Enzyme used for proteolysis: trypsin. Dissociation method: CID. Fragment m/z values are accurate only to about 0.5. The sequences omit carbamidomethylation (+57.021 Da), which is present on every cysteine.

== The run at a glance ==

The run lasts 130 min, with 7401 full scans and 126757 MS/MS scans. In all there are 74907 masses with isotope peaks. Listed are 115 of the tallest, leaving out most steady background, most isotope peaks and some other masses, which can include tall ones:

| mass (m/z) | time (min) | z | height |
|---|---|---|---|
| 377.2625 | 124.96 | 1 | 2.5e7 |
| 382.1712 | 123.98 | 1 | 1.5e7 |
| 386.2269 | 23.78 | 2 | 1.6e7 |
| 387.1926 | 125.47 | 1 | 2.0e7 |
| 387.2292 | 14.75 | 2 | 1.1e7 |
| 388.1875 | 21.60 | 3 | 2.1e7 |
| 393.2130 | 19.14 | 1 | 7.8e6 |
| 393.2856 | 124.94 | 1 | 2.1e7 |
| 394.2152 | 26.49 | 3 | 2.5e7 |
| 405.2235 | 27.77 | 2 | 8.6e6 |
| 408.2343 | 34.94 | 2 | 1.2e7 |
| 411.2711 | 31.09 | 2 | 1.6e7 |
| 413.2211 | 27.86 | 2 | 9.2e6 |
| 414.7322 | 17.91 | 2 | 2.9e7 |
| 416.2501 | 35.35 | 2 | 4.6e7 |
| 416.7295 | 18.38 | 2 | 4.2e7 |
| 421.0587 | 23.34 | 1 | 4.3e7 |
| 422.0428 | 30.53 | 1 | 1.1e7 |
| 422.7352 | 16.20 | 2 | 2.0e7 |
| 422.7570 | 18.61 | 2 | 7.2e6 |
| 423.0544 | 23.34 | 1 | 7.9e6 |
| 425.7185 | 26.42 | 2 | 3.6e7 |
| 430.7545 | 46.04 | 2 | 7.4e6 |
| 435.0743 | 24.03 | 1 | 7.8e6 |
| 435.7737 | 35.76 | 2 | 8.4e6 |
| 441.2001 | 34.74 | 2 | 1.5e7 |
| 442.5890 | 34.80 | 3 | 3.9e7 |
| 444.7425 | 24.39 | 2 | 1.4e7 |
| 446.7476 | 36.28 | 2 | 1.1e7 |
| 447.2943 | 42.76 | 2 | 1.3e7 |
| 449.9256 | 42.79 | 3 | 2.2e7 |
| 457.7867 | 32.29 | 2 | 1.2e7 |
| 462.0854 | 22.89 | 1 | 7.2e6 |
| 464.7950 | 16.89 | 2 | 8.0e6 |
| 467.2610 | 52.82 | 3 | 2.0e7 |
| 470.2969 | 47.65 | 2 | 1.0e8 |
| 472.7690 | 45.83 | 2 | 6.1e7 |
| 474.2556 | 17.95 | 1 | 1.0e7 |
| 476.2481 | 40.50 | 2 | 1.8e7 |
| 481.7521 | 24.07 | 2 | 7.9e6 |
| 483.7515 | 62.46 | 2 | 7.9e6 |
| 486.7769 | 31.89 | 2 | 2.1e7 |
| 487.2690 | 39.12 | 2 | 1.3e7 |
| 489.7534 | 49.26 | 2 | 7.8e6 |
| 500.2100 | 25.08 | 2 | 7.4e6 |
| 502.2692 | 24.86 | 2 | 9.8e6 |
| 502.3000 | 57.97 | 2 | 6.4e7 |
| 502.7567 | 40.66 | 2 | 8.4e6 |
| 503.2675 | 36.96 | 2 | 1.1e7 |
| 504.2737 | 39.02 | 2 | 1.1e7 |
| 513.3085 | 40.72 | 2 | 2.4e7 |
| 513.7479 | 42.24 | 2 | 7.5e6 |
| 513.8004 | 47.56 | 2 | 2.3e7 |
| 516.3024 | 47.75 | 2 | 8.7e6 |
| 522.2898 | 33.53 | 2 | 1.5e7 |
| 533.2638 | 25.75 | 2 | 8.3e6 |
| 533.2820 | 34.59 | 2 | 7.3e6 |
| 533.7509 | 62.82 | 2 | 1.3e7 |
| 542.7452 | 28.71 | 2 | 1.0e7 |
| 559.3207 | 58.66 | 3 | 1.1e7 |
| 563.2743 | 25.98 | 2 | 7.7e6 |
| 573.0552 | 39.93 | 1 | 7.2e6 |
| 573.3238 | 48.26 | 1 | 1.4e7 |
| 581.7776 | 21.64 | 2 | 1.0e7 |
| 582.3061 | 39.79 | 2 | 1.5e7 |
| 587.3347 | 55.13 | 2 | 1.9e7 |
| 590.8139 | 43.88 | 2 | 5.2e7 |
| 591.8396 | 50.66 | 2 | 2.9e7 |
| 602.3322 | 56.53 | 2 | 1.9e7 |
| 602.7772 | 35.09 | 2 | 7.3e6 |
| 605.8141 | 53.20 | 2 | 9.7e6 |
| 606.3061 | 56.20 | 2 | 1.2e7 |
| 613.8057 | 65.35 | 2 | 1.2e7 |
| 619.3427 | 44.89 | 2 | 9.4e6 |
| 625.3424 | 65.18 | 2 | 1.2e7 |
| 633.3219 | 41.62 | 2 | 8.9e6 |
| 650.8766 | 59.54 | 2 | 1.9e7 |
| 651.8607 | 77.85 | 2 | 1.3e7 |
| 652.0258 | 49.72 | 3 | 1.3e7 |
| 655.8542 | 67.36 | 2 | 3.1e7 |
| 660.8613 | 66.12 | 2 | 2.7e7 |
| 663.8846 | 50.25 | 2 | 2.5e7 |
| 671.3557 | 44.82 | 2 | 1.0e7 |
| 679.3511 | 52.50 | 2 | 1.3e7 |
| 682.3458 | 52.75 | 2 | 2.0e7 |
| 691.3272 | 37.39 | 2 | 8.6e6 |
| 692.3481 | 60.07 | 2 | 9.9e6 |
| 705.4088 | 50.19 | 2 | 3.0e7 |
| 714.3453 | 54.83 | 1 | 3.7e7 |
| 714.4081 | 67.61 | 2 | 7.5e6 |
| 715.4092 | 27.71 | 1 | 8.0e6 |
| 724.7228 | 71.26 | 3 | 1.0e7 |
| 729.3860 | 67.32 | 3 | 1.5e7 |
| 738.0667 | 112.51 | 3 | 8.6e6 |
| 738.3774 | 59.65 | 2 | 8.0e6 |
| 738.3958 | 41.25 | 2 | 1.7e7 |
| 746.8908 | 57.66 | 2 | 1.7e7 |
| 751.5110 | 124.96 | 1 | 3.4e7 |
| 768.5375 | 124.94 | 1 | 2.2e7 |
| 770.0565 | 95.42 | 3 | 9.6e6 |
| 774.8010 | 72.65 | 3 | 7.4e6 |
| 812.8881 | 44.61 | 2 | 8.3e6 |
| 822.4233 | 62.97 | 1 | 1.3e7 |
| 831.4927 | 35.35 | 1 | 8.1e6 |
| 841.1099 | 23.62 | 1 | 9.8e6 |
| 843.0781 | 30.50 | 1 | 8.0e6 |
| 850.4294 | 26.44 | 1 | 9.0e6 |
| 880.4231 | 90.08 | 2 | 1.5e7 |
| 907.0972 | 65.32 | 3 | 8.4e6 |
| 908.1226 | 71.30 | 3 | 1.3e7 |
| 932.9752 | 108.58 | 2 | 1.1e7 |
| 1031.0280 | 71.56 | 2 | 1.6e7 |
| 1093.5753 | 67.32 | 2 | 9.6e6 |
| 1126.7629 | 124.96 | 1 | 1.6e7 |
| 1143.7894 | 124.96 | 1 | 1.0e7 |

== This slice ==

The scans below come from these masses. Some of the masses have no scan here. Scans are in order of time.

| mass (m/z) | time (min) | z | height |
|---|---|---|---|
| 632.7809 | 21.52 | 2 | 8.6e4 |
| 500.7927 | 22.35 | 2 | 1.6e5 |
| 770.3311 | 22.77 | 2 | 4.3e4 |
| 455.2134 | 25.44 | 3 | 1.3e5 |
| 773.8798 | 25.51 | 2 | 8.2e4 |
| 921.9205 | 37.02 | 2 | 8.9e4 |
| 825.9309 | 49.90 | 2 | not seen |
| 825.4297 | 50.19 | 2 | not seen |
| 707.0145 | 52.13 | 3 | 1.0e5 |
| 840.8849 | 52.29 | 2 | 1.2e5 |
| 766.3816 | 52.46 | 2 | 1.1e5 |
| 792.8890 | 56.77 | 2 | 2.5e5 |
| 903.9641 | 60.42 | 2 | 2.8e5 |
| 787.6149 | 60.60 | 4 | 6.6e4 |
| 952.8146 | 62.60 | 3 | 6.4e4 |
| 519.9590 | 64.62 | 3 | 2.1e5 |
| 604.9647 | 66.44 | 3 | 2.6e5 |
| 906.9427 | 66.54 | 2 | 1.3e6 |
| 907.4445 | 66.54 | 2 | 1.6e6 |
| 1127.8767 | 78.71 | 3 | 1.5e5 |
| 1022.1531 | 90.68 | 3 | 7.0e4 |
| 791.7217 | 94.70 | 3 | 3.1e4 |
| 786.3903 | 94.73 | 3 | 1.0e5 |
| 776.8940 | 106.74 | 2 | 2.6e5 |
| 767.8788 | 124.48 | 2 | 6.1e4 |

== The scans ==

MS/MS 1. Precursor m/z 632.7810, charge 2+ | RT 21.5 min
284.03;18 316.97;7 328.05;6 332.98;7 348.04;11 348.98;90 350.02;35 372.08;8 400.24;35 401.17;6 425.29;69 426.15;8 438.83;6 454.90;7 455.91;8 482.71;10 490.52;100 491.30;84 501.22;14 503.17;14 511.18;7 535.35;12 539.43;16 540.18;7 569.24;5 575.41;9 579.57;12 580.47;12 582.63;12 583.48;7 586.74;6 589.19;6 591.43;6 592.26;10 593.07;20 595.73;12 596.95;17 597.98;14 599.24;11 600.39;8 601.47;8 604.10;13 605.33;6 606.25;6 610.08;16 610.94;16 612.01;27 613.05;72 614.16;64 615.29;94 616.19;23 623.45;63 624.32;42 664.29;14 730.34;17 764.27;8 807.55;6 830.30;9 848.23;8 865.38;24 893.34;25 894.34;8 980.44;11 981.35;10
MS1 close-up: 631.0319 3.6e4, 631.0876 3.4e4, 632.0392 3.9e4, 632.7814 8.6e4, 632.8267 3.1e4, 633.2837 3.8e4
Leading candidate: DAGQYNDTPQR (confident)
Assigned peaks: 372.08 b4, 400.24 y3, 401.17 y3 iso1, 501.22 y4, 511.18 y8++, 575.41 y10++, 599.24 y5-NH3, 623.45 p-H2O++, 730.34 y6, 764.27 b7, 848.23 b8-NH3, 865.38 b8, 893.34 y7, 894.34 y7 iso1

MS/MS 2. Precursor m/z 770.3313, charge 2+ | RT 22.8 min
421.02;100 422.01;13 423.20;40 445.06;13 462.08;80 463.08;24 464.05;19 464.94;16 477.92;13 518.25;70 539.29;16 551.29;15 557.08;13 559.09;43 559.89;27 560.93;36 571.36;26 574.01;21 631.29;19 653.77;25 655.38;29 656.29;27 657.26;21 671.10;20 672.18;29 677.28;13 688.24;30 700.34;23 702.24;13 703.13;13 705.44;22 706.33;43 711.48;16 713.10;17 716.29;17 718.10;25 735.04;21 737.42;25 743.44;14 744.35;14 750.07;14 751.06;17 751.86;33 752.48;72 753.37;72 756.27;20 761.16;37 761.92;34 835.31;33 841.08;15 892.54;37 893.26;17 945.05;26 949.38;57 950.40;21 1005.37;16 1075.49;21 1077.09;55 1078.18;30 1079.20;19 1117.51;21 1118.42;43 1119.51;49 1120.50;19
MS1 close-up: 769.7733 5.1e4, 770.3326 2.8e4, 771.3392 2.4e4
Leading candidate: YAGGNQGGPGYGGDNR (probable)
Assigned peaks: 445.06 b5-H2O, 518.25 y5, 539.29 y11++, 631.29 b7-NH3, 677.28 a8, 761.16 p-H2O++, 835.31 y8, 892.54 y9, 949.38 y10, 950.40 y10 iso1, 1005.37 b11-NH3, 1118.42 b13-H2O

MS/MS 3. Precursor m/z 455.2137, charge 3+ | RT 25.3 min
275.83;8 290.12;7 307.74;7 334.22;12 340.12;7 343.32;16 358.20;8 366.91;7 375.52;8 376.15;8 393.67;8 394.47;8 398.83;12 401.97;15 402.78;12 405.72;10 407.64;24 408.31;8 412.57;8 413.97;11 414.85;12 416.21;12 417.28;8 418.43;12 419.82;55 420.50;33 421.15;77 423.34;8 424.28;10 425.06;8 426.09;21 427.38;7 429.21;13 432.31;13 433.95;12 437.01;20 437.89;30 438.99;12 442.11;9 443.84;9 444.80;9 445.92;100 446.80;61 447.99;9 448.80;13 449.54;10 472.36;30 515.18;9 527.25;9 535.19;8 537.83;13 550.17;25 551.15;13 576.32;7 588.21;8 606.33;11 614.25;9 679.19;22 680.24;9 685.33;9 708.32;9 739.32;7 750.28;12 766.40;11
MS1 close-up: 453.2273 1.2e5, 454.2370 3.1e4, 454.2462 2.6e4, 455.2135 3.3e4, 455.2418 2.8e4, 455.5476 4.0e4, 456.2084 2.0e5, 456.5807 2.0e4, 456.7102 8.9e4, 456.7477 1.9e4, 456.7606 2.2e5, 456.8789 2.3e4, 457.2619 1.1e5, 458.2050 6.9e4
Leading candidate: RAGELSAEEMDR (confident)
Assigned peaks: 290.12 y2, 307.74 b6++, 340.12 y5++, 343.32 b7++, 407.64 b8++, 421.15 y3, 472.36 b9++, 527.25 b5, 537.83 b10++, 550.17 y4, 614.25 b6, 679.19 y5, 680.24 y5 iso1, 685.33 b7, 750.28 y6

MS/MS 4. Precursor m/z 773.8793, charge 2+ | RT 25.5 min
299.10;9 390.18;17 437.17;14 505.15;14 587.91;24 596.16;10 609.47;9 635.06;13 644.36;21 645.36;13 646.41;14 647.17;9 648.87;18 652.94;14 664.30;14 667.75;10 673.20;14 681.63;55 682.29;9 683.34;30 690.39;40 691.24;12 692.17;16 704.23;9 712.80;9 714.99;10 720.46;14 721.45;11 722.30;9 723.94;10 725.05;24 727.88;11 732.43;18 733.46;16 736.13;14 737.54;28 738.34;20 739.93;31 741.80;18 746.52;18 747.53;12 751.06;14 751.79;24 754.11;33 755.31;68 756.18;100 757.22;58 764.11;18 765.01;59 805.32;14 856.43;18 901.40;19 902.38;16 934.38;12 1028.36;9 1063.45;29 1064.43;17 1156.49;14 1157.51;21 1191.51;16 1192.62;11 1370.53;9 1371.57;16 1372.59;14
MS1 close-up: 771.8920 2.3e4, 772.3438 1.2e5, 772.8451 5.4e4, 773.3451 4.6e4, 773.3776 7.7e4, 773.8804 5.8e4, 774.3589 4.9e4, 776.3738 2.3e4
Leading candidate: ALGLQEEDGKDTNR as its M+1 isotope (confident)
Assigned peaks: 390.18 y3, 505.15 y4, 652.94 y11++, 681.63 y12++, 690.39 y6, 691.24 y6 iso1, 805.32 y7, 856.43 b8, 934.38 y8, 1063.45 y9, 1064.43 y9 iso1, 1156.49 b11, 1191.51 y10, 1192.62 y10 iso1, 1371.57 b13, 1372.59 b13 iso1

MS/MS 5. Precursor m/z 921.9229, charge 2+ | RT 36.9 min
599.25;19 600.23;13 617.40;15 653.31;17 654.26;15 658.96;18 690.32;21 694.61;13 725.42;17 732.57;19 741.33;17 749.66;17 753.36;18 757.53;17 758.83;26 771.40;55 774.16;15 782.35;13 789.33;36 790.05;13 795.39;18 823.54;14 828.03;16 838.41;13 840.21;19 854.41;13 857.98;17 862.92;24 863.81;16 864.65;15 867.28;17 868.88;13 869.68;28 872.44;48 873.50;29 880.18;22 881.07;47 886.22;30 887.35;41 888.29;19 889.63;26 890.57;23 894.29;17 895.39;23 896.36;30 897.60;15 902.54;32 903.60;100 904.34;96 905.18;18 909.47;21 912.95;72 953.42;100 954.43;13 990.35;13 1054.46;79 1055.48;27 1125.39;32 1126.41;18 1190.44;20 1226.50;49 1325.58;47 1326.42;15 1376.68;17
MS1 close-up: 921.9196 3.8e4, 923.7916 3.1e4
Leading candidate: STETVVTATGNEGEYER (confident)
Assigned peaks: 599.25 b6-H2O, 617.40 b6, 653.31 y5, 690.32 a7, 771.40 b8-H2O, 782.35 y6, 789.33 b8, 828.03 y15++, 872.44 b9-H2O, 873.50 b9-H2O iso1, 896.36 y7, 912.95 p-H2O++, 953.42 y8, 954.43 y8 iso1, 1054.46 y9, 1055.48 y9 iso1, 1125.39 y10, 1126.41 y10 iso1, 1190.44 b12, 1226.50 y11, 1325.58 y12, 1326.42 y12 iso1, 1376.68 b14

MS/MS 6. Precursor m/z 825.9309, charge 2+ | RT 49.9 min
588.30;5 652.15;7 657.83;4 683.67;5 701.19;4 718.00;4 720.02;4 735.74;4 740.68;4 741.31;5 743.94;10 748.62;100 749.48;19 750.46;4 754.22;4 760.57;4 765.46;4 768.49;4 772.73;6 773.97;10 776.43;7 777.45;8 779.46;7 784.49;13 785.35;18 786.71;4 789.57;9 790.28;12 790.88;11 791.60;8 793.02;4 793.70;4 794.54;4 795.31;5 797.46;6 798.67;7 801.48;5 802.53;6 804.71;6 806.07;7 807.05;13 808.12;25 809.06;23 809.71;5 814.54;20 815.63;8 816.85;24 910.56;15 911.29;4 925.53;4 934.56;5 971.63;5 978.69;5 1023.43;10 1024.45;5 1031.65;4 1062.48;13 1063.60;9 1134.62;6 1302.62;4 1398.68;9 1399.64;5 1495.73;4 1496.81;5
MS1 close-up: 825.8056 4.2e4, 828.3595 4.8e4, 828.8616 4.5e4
Leading candidate: no reliable match

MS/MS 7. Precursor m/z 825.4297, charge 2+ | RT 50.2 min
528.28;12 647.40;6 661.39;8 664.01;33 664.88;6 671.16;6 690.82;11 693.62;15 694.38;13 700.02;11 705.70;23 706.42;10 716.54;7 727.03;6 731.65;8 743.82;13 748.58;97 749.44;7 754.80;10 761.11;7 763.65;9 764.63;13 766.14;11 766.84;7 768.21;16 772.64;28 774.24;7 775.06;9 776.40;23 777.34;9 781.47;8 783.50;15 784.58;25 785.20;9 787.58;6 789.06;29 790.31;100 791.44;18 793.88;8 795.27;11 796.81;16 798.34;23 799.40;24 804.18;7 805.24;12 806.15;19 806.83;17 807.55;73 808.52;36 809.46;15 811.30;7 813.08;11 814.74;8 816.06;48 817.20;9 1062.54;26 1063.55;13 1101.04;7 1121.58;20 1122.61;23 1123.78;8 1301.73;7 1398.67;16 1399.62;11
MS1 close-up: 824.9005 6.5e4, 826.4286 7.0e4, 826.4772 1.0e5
Leading candidate: GPPPPAAPSAPLFSTDK (possible)
Assigned peaks: 700.02 y14++, 748.58 y15++, 772.64 b9, 807.55 y7, 808.52 y7 iso1, 816.06 p-H2O++, 1062.54 y10, 1063.55 y10 iso1, 1301.73 y13, 1398.67 y14, 1399.62 y14 iso1

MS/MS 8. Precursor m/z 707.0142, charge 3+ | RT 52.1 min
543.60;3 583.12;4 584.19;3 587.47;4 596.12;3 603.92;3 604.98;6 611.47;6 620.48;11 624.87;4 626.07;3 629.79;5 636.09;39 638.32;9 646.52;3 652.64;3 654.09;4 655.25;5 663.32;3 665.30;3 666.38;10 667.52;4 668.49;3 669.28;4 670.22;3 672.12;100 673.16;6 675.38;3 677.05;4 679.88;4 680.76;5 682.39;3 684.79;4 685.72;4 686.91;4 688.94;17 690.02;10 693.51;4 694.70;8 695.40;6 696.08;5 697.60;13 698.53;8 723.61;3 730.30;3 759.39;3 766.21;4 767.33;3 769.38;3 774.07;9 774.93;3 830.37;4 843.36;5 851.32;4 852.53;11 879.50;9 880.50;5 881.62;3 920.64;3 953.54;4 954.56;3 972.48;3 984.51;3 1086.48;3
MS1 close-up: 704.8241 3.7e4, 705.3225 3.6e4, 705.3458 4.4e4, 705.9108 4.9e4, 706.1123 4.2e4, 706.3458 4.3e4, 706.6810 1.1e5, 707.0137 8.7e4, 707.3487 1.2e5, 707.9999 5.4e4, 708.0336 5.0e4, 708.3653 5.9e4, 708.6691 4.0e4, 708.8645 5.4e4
Leading candidate: DLETHAVLPGIEINDCGHK as its M+1 isotope (confident)
Assigned peaks: 620.48 y11++, 638.32 b12++, 730.30 y6, 843.36 y7, 879.50 b8, 880.50 b8 iso1, 972.48 y8

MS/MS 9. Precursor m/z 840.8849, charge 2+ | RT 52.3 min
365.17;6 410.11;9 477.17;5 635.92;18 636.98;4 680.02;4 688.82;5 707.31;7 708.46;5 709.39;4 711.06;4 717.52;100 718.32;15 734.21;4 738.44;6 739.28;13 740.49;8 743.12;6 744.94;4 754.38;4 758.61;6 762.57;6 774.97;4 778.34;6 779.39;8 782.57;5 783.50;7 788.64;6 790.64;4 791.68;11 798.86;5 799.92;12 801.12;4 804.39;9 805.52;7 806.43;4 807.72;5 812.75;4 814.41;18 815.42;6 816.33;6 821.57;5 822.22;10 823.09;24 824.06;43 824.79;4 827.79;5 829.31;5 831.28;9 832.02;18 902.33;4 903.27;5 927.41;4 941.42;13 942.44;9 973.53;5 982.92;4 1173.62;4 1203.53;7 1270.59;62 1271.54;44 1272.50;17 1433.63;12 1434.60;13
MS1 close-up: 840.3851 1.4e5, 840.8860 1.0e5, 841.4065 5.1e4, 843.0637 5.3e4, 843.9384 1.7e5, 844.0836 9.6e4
Leading candidate: VFYPTMYATESENK as its M+1 isotope (confident)
Assigned peaks: 410.11 b3, 477.17 y4, 635.92 y11++, 707.31 y6, 717.52 y12++, 739.28 b6, 778.34 y7, 831.28 p-H2O++, 902.33 b7, 941.42 y8, 942.44 y8 iso1, 973.53 b8, 1173.62 y10, 1203.53 b10, 1270.59 y11, 1271.54 y11 iso1, 1433.63 y12, 1434.60 y12 iso1

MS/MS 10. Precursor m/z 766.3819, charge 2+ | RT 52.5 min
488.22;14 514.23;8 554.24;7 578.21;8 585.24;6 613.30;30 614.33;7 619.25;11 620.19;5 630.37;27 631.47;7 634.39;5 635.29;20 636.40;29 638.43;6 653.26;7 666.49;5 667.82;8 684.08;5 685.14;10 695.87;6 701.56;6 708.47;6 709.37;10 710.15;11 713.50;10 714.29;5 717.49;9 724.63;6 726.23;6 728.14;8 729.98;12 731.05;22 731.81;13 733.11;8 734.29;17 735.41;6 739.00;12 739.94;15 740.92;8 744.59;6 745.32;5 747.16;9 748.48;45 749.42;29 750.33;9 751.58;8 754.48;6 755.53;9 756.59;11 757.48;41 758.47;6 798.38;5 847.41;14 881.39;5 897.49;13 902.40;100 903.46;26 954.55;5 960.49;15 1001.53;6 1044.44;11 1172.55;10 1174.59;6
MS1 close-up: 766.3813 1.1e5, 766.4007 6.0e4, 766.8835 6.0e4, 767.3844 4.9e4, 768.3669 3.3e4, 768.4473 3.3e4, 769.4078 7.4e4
Leading candidate: IFVGNVPADMPSER (confident)
Assigned peaks: 488.22 y4, 514.23 b5-NH3, 613.30 b6-NH3, 614.33 b6-NH3 iso1, 619.25 y5, 620.19 y5 iso1, 630.37 b6, 631.47 b6 iso1, 636.40 y12++, 709.37 b7-H2O, 734.29 y6, 735.41 y6 iso1, 757.48 p-H2O++, 798.38 b8, 902.40 y8, 903.46 y8 iso1, 1001.53 y9, 1044.44 b10, 1172.55 y11

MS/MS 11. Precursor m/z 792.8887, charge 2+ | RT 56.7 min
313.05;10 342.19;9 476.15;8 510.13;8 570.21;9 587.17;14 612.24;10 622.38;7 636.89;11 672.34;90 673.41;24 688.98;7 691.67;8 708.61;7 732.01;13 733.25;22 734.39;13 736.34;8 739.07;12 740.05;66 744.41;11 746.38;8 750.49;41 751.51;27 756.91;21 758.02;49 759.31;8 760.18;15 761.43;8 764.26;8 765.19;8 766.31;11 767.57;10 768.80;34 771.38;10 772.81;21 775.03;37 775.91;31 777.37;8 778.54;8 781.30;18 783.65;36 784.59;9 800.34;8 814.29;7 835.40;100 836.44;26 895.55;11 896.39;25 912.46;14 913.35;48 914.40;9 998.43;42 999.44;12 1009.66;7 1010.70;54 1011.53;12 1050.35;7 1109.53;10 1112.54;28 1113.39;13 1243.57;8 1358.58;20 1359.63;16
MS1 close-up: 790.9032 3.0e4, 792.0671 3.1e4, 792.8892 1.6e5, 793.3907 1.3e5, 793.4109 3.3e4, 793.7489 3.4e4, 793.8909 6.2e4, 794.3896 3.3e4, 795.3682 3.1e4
Leading candidate: IIDMNYYPVETAR (confident)
Assigned peaks: 342.19 b3, 476.15 y4, 570.21 b5-NH3, 587.17 b5, 622.38 y10++, 672.34 y6, 673.41 y6 iso1, 733.25 b6-NH3, 734.39 b6-NH3 iso1, 736.34 y12++, 750.49 b6, 783.65 p-H2O++, 835.40 y7, 836.44 y7 iso1, 896.39 b7-NH3, 913.35 b7, 914.40 b7 iso1, 998.43 y8, 999.44 y8 iso1, 1109.53 b9, 1112.54 y9, 1113.39 y9 iso1, 1243.57 y10, 1358.58 y11, 1359.63 y11 iso1

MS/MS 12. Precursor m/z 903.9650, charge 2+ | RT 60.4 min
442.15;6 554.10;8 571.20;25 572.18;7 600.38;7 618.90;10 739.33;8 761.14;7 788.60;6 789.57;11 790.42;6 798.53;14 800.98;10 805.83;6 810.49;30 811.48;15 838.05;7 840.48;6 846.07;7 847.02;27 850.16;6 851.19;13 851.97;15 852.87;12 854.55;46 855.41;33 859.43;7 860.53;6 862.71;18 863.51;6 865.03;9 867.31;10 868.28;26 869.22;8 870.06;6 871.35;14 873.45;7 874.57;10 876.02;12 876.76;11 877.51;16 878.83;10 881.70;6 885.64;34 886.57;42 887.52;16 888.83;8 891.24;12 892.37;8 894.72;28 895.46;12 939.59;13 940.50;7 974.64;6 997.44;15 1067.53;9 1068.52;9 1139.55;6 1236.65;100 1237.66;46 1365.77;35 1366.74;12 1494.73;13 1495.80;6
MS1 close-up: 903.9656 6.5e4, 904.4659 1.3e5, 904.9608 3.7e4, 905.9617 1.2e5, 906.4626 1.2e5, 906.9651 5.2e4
Leading candidate: NPTEEPAEEPLGAALLR (confident)
Assigned peaks: 442.15 b4, 554.10 b5-NH3, 571.20 b5, 572.18 b5 iso1, 600.38 y6, 618.90 y12++, 739.33 b7, 789.57 y15-H2O++, 798.53 y15++, 810.49 y8, 811.48 y8 iso1, 838.05 y16-H2O++, 847.02 y16++, 868.28 b8, 869.22 b8 iso1, 939.59 y9, 940.50 y9 iso1, 997.44 b9, 1139.55 y11, 1236.65 y12, 1237.66 y12 iso1, 1365.77 y13, 1366.74 y13 iso1, 1494.73 y14, 1495.80 y14 iso1

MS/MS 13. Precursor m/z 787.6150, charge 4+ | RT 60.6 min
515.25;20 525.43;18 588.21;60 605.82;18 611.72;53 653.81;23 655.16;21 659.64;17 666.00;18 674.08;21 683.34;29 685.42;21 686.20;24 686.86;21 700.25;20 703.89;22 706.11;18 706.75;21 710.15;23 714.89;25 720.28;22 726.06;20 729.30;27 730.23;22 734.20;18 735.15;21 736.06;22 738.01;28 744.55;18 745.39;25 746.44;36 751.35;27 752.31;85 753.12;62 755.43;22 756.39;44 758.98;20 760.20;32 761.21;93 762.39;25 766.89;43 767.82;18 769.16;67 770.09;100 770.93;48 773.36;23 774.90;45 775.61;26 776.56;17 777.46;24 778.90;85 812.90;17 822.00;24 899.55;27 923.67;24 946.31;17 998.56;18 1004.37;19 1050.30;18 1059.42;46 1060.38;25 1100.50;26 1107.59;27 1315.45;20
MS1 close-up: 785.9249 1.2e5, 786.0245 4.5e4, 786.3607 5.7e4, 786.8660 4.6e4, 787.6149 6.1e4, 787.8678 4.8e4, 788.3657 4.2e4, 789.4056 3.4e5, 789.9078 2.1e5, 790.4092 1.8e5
Leading candidate: HNIDFVAHDSLPYHDASGASNDVYEFVK (probable)
Assigned peaks: 525.43 b9++, 588.21 b15+++, 611.72 b16+++, 674.08 b12++, 685.42 y5, 751.35 y14++, 755.43 b13++, 899.55 y7, 1004.37 y27+++, 1050.30 y19++, 1100.50 y9, 1107.59 y20++, 1315.45 y12

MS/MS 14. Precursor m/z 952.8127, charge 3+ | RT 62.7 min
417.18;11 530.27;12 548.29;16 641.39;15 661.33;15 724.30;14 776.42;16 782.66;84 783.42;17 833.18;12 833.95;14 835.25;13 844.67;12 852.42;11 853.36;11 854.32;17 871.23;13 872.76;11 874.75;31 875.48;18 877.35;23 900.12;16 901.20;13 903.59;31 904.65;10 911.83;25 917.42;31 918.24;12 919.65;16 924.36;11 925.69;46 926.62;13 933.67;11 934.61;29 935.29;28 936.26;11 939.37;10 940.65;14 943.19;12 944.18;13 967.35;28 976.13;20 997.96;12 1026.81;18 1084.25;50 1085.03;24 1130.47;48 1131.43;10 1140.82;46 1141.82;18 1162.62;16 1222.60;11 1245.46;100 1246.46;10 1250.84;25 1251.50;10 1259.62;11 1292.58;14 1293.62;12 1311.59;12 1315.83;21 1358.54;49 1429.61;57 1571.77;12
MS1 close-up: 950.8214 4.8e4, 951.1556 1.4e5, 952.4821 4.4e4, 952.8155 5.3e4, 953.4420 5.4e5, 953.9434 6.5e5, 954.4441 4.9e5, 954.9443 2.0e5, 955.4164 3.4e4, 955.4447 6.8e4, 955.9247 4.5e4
Leading candidate: ILEGYIDTTTGQPAN[Deamidated]PAVHGENAFLAR (possible) or ILEGYIDTTTGQ[Deamidated]PANPAVHGENAFLAR (unlikely) or ILEGYIDTTTGQPANPAVHGENAFLAR as its M+1 isotope (unlikely)
Assigned peaks (best match): 641.39 y12++, 776.42 a7, 782.66 y15++, 872.76 b17++, 875.48 y17++, 877.35 y8, 925.69 y18++, 1140.82 b22++, 1222.60 y23++, 1251.50 y24++, 1292.58 b12, 1293.62 b12 iso1, 1315.83 y25++

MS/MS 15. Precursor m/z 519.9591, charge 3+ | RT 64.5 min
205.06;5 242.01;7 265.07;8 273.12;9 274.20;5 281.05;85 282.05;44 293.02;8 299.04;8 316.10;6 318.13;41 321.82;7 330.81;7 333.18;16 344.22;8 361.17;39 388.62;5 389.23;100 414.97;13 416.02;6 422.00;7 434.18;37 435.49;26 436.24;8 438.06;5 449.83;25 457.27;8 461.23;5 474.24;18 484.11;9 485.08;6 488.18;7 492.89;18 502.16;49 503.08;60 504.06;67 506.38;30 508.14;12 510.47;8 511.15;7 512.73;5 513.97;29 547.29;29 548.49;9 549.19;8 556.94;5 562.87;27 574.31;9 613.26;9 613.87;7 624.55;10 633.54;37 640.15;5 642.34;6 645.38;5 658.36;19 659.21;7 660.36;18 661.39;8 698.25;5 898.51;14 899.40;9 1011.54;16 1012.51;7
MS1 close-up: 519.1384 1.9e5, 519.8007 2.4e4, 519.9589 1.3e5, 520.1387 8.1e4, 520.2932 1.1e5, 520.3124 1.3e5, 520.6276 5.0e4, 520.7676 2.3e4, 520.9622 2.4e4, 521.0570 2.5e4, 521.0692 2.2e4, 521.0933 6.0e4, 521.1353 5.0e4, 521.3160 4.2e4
Leading candidate: YELEHLIILTASR (confident)
Assigned peaks: 265.07 a2, 293.02 b2, 316.10 y3-NH3, 321.82 y6-H2O++, 330.81 y6++, 333.18 y3, 434.18 y4, 449.83 b7++, 506.38 b8++, 513.97 p-H2O+++, 547.29 y5, 562.87 b9++, 613.26 b10++, 624.55 y11-H2O++, 633.54 y11++, 642.34 y6-H2O, 660.36 y6, 661.39 y6 iso1, 898.51 b7, 899.40 b7 iso1, 1011.54 b8, 1012.51 b8 iso1

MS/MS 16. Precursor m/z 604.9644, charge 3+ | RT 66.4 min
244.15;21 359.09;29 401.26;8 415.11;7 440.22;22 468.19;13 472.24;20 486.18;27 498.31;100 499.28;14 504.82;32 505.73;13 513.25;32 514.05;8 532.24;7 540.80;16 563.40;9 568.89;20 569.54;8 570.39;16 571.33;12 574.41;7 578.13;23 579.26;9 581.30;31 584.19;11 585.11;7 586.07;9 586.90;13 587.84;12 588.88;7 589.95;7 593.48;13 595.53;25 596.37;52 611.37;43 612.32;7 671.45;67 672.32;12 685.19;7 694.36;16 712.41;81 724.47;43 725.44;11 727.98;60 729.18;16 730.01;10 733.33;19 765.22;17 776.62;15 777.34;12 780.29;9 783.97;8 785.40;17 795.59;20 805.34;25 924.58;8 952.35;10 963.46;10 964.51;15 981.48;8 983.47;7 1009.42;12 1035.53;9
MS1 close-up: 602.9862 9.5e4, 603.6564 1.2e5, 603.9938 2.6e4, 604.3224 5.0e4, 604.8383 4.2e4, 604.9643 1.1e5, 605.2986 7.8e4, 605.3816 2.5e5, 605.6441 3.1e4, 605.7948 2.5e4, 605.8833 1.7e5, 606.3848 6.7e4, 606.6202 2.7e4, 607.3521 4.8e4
Leading candidate: VPTSQYEFGANFLDPK (probable)
Assigned peaks: 244.15 y2, 359.09 y3, 472.24 y4, 504.82 y9++, 513.25 b5, 514.05 b5 iso1, 540.80 b10++, 569.54 y10++, 671.45 b12++, 727.98 b13++, 733.33 y6, 777.34 a7, 785.40 b14++, 805.34 b7, 952.35 b8, 981.48 a9, 1009.42 b9

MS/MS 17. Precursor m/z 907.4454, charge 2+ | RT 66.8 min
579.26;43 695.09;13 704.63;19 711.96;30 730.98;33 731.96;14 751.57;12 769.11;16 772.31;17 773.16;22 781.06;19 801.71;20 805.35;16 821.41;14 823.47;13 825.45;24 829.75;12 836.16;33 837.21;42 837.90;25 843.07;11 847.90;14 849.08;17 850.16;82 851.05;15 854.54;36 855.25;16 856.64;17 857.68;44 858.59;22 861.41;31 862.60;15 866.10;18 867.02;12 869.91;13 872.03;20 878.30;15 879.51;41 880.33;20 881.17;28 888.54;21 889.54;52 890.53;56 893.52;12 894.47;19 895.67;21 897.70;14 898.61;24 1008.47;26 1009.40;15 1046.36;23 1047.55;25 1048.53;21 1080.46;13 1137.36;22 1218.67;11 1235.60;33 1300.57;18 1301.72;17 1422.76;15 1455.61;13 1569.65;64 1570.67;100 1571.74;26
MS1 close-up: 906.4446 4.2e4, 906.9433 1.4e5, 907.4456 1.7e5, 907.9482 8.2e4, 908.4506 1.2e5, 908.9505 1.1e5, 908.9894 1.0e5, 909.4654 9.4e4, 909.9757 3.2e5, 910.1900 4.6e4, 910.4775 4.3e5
Leading candidate: VPTSQYEFGANFLDPK as its M+1 isotope (probable)
Assigned peaks: 805.35 b7, 857.68 y15++, 861.41 y8, 862.60 y8 iso1, 1008.47 y9, 1080.46 b10, 1137.36 y10, 1300.57 y11, 1301.72 y11 iso1, 1569.65 b14

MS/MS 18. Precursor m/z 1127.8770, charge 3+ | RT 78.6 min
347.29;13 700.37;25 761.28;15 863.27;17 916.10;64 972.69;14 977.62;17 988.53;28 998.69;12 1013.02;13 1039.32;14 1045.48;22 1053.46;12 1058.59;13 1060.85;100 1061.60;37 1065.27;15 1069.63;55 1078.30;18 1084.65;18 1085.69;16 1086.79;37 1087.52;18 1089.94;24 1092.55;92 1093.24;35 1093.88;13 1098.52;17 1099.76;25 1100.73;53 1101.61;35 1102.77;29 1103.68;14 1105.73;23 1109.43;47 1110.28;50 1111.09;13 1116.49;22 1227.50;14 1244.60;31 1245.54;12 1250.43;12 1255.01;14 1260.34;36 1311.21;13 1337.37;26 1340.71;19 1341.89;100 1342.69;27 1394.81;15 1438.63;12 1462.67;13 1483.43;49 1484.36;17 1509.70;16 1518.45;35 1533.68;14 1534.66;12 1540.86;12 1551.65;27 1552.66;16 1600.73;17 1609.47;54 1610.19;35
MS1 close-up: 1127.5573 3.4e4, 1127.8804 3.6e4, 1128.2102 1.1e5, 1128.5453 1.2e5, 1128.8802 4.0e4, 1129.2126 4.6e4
Leading candidate: STLDPSVYGDQSSTITEDQIQQNLEDGLTVK (confident)
Assigned peaks: 347.29 y3, 700.37 b7, 761.28 y7, 863.27 b8, 916.10 y16++, 972.69 y17++, 988.53 y9, 1013.02 b19++, 1069.63 b20++, 1098.52 y10-H2O, 1110.28 y20++, 1116.49 y10, 1227.50 y11-NH3, 1244.60 y11, 1245.54 y11 iso1, 1250.43 b12, 1255.01 b23++, 1260.34 y23++, 1311.21 b24++, 1340.71 y12-NH3, 1341.89 y24++, 1438.63 b14, 1483.43 y27++, 1518.45 b28++, 1533.68 b15-H2O, 1534.66 b15-H2O iso1, 1540.86 y28++, 1551.65 b15, 1552.66 b15 iso1, 1600.73 y14, 1609.47 b30-H2O++

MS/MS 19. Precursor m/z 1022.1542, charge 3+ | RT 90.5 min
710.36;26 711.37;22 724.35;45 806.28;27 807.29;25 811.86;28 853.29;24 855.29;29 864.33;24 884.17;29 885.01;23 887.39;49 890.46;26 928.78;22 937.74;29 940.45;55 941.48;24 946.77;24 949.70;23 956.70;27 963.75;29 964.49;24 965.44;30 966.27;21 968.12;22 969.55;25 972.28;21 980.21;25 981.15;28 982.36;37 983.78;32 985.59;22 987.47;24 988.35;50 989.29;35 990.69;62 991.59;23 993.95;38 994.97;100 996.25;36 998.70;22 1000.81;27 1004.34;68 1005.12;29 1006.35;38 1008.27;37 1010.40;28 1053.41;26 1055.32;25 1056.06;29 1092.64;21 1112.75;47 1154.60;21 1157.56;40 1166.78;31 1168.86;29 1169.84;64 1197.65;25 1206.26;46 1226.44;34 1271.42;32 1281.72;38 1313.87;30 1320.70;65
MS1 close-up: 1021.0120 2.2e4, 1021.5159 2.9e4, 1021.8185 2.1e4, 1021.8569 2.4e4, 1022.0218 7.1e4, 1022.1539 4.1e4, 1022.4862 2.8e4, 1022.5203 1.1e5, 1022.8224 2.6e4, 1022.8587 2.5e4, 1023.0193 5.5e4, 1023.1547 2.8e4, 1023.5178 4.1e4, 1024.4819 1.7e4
Leading candidate: KIEDAIDGAITWLDNNQLAEAEEFDDK as its M+1 isotope (probable)
Assigned peaks: 949.70 b17++, 964.49 y8-H2O, 982.36 y8, 1006.35 b18++, 1053.41 y9, 1166.78 y10, 1206.26 b22++, 1313.87 b12

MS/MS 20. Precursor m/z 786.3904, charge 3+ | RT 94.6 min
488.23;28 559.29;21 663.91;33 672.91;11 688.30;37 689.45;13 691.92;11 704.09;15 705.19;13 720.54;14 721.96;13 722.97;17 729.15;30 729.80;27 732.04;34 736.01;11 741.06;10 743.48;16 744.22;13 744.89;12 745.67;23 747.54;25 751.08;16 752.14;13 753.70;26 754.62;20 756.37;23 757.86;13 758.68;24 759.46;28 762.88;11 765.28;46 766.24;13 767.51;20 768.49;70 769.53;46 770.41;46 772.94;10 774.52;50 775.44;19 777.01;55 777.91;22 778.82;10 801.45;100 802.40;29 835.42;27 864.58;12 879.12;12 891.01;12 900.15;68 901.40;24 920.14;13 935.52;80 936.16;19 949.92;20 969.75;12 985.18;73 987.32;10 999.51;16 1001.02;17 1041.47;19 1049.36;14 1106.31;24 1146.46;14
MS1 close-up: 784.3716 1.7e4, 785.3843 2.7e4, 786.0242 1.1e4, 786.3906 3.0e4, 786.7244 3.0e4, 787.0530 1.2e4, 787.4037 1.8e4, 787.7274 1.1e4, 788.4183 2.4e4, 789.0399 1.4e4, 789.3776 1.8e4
Leading candidate: GALDYSDFKDVDMVIEAVIEK (confident)
Assigned peaks: 488.23 y4, 559.29 y5, 663.91 b12++, 688.30 y6, 689.45 y6 iso1, 729.15 b13++, 744.89 y13++, 801.45 y7, 802.40 y7 iso1, 835.42 b15++, 900.15 b16++, 935.52 b17++, 985.18 b18++, 1001.02 y17++, 1041.47 b19++, 1146.46 y10

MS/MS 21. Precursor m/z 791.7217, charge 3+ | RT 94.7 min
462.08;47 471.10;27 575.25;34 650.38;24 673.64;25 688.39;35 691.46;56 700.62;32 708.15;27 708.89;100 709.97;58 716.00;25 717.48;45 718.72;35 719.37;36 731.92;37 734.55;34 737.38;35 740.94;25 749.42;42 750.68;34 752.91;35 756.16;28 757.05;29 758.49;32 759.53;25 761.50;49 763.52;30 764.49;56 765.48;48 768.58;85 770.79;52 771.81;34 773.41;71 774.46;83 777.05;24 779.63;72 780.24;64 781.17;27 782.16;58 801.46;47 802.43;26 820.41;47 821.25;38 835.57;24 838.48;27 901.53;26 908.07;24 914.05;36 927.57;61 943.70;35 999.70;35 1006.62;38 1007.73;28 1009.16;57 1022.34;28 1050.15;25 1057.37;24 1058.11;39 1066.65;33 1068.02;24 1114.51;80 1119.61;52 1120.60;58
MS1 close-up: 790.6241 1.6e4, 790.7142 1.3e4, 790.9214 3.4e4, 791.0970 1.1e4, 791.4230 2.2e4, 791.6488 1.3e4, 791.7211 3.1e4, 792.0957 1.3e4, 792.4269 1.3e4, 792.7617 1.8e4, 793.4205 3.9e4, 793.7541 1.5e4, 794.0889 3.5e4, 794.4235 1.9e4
Relative to scan 20, the neutral mass is about 15.99 Da heavier. The peaks in common include that scan's y6 and y7. Shifted by that mass, divided by the ion's charge: scan 20's b13++ to 737.38, b16++ to 908.07, b17++ to 943.70, y13++ to 752.91, y17++ to 1009.16.
Leading candidate: GALDYSDFKDVDM[Oxidation]VIEAVIEK (confident)
Assigned peaks: 688.39 y6, 737.38 b13++, 752.91 y13++, 801.46 y7, 802.43 y7 iso1, 908.07 b16++, 927.57 y16++, 943.70 b17++, 1009.16 y17++, 1066.65 y18++

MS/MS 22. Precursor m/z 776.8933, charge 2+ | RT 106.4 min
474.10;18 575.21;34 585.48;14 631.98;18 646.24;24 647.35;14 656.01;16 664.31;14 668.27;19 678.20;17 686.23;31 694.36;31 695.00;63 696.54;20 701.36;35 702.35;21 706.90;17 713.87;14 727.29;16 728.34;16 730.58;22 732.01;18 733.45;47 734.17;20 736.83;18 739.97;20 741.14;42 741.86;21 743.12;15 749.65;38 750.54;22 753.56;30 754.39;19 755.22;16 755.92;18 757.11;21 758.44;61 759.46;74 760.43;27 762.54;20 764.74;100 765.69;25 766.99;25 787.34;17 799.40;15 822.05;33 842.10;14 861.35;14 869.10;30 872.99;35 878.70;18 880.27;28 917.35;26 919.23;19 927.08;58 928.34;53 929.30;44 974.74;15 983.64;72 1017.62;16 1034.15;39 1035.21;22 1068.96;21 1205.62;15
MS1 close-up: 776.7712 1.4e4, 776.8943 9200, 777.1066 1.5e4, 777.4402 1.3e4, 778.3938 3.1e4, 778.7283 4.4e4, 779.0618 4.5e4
Leading candidate: unidentified

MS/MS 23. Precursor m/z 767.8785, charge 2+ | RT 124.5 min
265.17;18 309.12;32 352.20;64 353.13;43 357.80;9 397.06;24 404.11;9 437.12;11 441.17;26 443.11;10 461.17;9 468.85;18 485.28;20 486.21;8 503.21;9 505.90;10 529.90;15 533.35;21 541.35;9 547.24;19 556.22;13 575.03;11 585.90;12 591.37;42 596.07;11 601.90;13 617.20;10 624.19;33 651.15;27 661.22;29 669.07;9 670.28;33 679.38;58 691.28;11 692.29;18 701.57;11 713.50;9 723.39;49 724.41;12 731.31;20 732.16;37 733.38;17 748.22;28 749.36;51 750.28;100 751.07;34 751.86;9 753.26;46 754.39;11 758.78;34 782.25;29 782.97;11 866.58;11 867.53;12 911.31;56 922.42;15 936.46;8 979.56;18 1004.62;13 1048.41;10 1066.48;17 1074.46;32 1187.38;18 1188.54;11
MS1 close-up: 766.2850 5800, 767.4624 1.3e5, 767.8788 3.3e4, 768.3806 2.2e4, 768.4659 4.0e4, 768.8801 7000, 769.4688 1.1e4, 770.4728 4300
Leading candidate: [Gln->pyro-Glu]-QEVESLLEYLSEI (confident)
Assigned peaks: 441.17 a4, 443.11 y4-H2O, 461.17 y4, 556.22 b5, 624.19 y5, 651.15 b6-H2O, 669.07 b6, 753.26 y6, 754.39 y6 iso1, 758.78 p-H2O++, 782.25 b7, 911.31 b8, 979.56 y8, 1048.41 y9-H2O, 1066.48 y9, 1074.46 b9, 1187.38 b10, 1188.54 b10 iso1

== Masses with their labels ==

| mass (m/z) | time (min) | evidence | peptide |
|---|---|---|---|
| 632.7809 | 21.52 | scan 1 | DAGQYNDTPQR |
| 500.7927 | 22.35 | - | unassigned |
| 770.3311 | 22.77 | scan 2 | YAGGNQGGPGYGGDNR |
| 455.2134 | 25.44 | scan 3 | RAGELSAEEMDR |
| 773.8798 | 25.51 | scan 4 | ALGLQEEDGKDTNR as its M+1 isotope |
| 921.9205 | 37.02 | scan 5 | STETVVTATGNEGEYER |
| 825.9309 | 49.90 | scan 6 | unassigned |
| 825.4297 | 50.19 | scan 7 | GPPPPAAPSAPLFSTDK (only a guess) |
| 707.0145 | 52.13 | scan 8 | DLETHAVLPGIEINDCGHK as its M+1 isotope |
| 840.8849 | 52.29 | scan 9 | VFYPTMYATESENK as its M+1 isotope |
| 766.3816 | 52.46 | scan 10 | IFVGNVPADMPSER |
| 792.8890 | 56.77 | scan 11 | IIDMNYYPVETAR |
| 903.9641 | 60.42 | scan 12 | NPTEEPAEEPLGAALLR |
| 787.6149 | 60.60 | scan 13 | HNIDFVAHDSLPYHDASGASNDVYEFVK |
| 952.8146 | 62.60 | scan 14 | ILEGYIDTTTGQPAN[Deamidated]PAVHGENAFLAR (modification uncertain) |
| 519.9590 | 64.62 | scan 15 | YELEHLIILTASR |
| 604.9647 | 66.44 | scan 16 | VPTSQYEFGANFLDPK |
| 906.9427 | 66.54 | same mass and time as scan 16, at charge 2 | VPTSQYEFGANFLDPK |
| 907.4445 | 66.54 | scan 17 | VPTSQYEFGANFLDPK as its M+1 isotope |
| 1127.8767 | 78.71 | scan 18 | STLDPSVYGDQSSTITEDQIQQNLEDGLTVK |
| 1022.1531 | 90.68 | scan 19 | KIEDAIDGAITWLDNNQLAEAEEFDDK as its M+1 isotope |
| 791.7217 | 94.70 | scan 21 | GALDYSDFKDVDM[Oxidation]VIEAVIEK |
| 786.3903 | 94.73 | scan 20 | GALDYSDFKDVDMVIEAVIEK |
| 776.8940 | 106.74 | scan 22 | unassigned |
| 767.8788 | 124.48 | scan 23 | [Gln->pyro-Glu]-QEVESLLEYLSEI |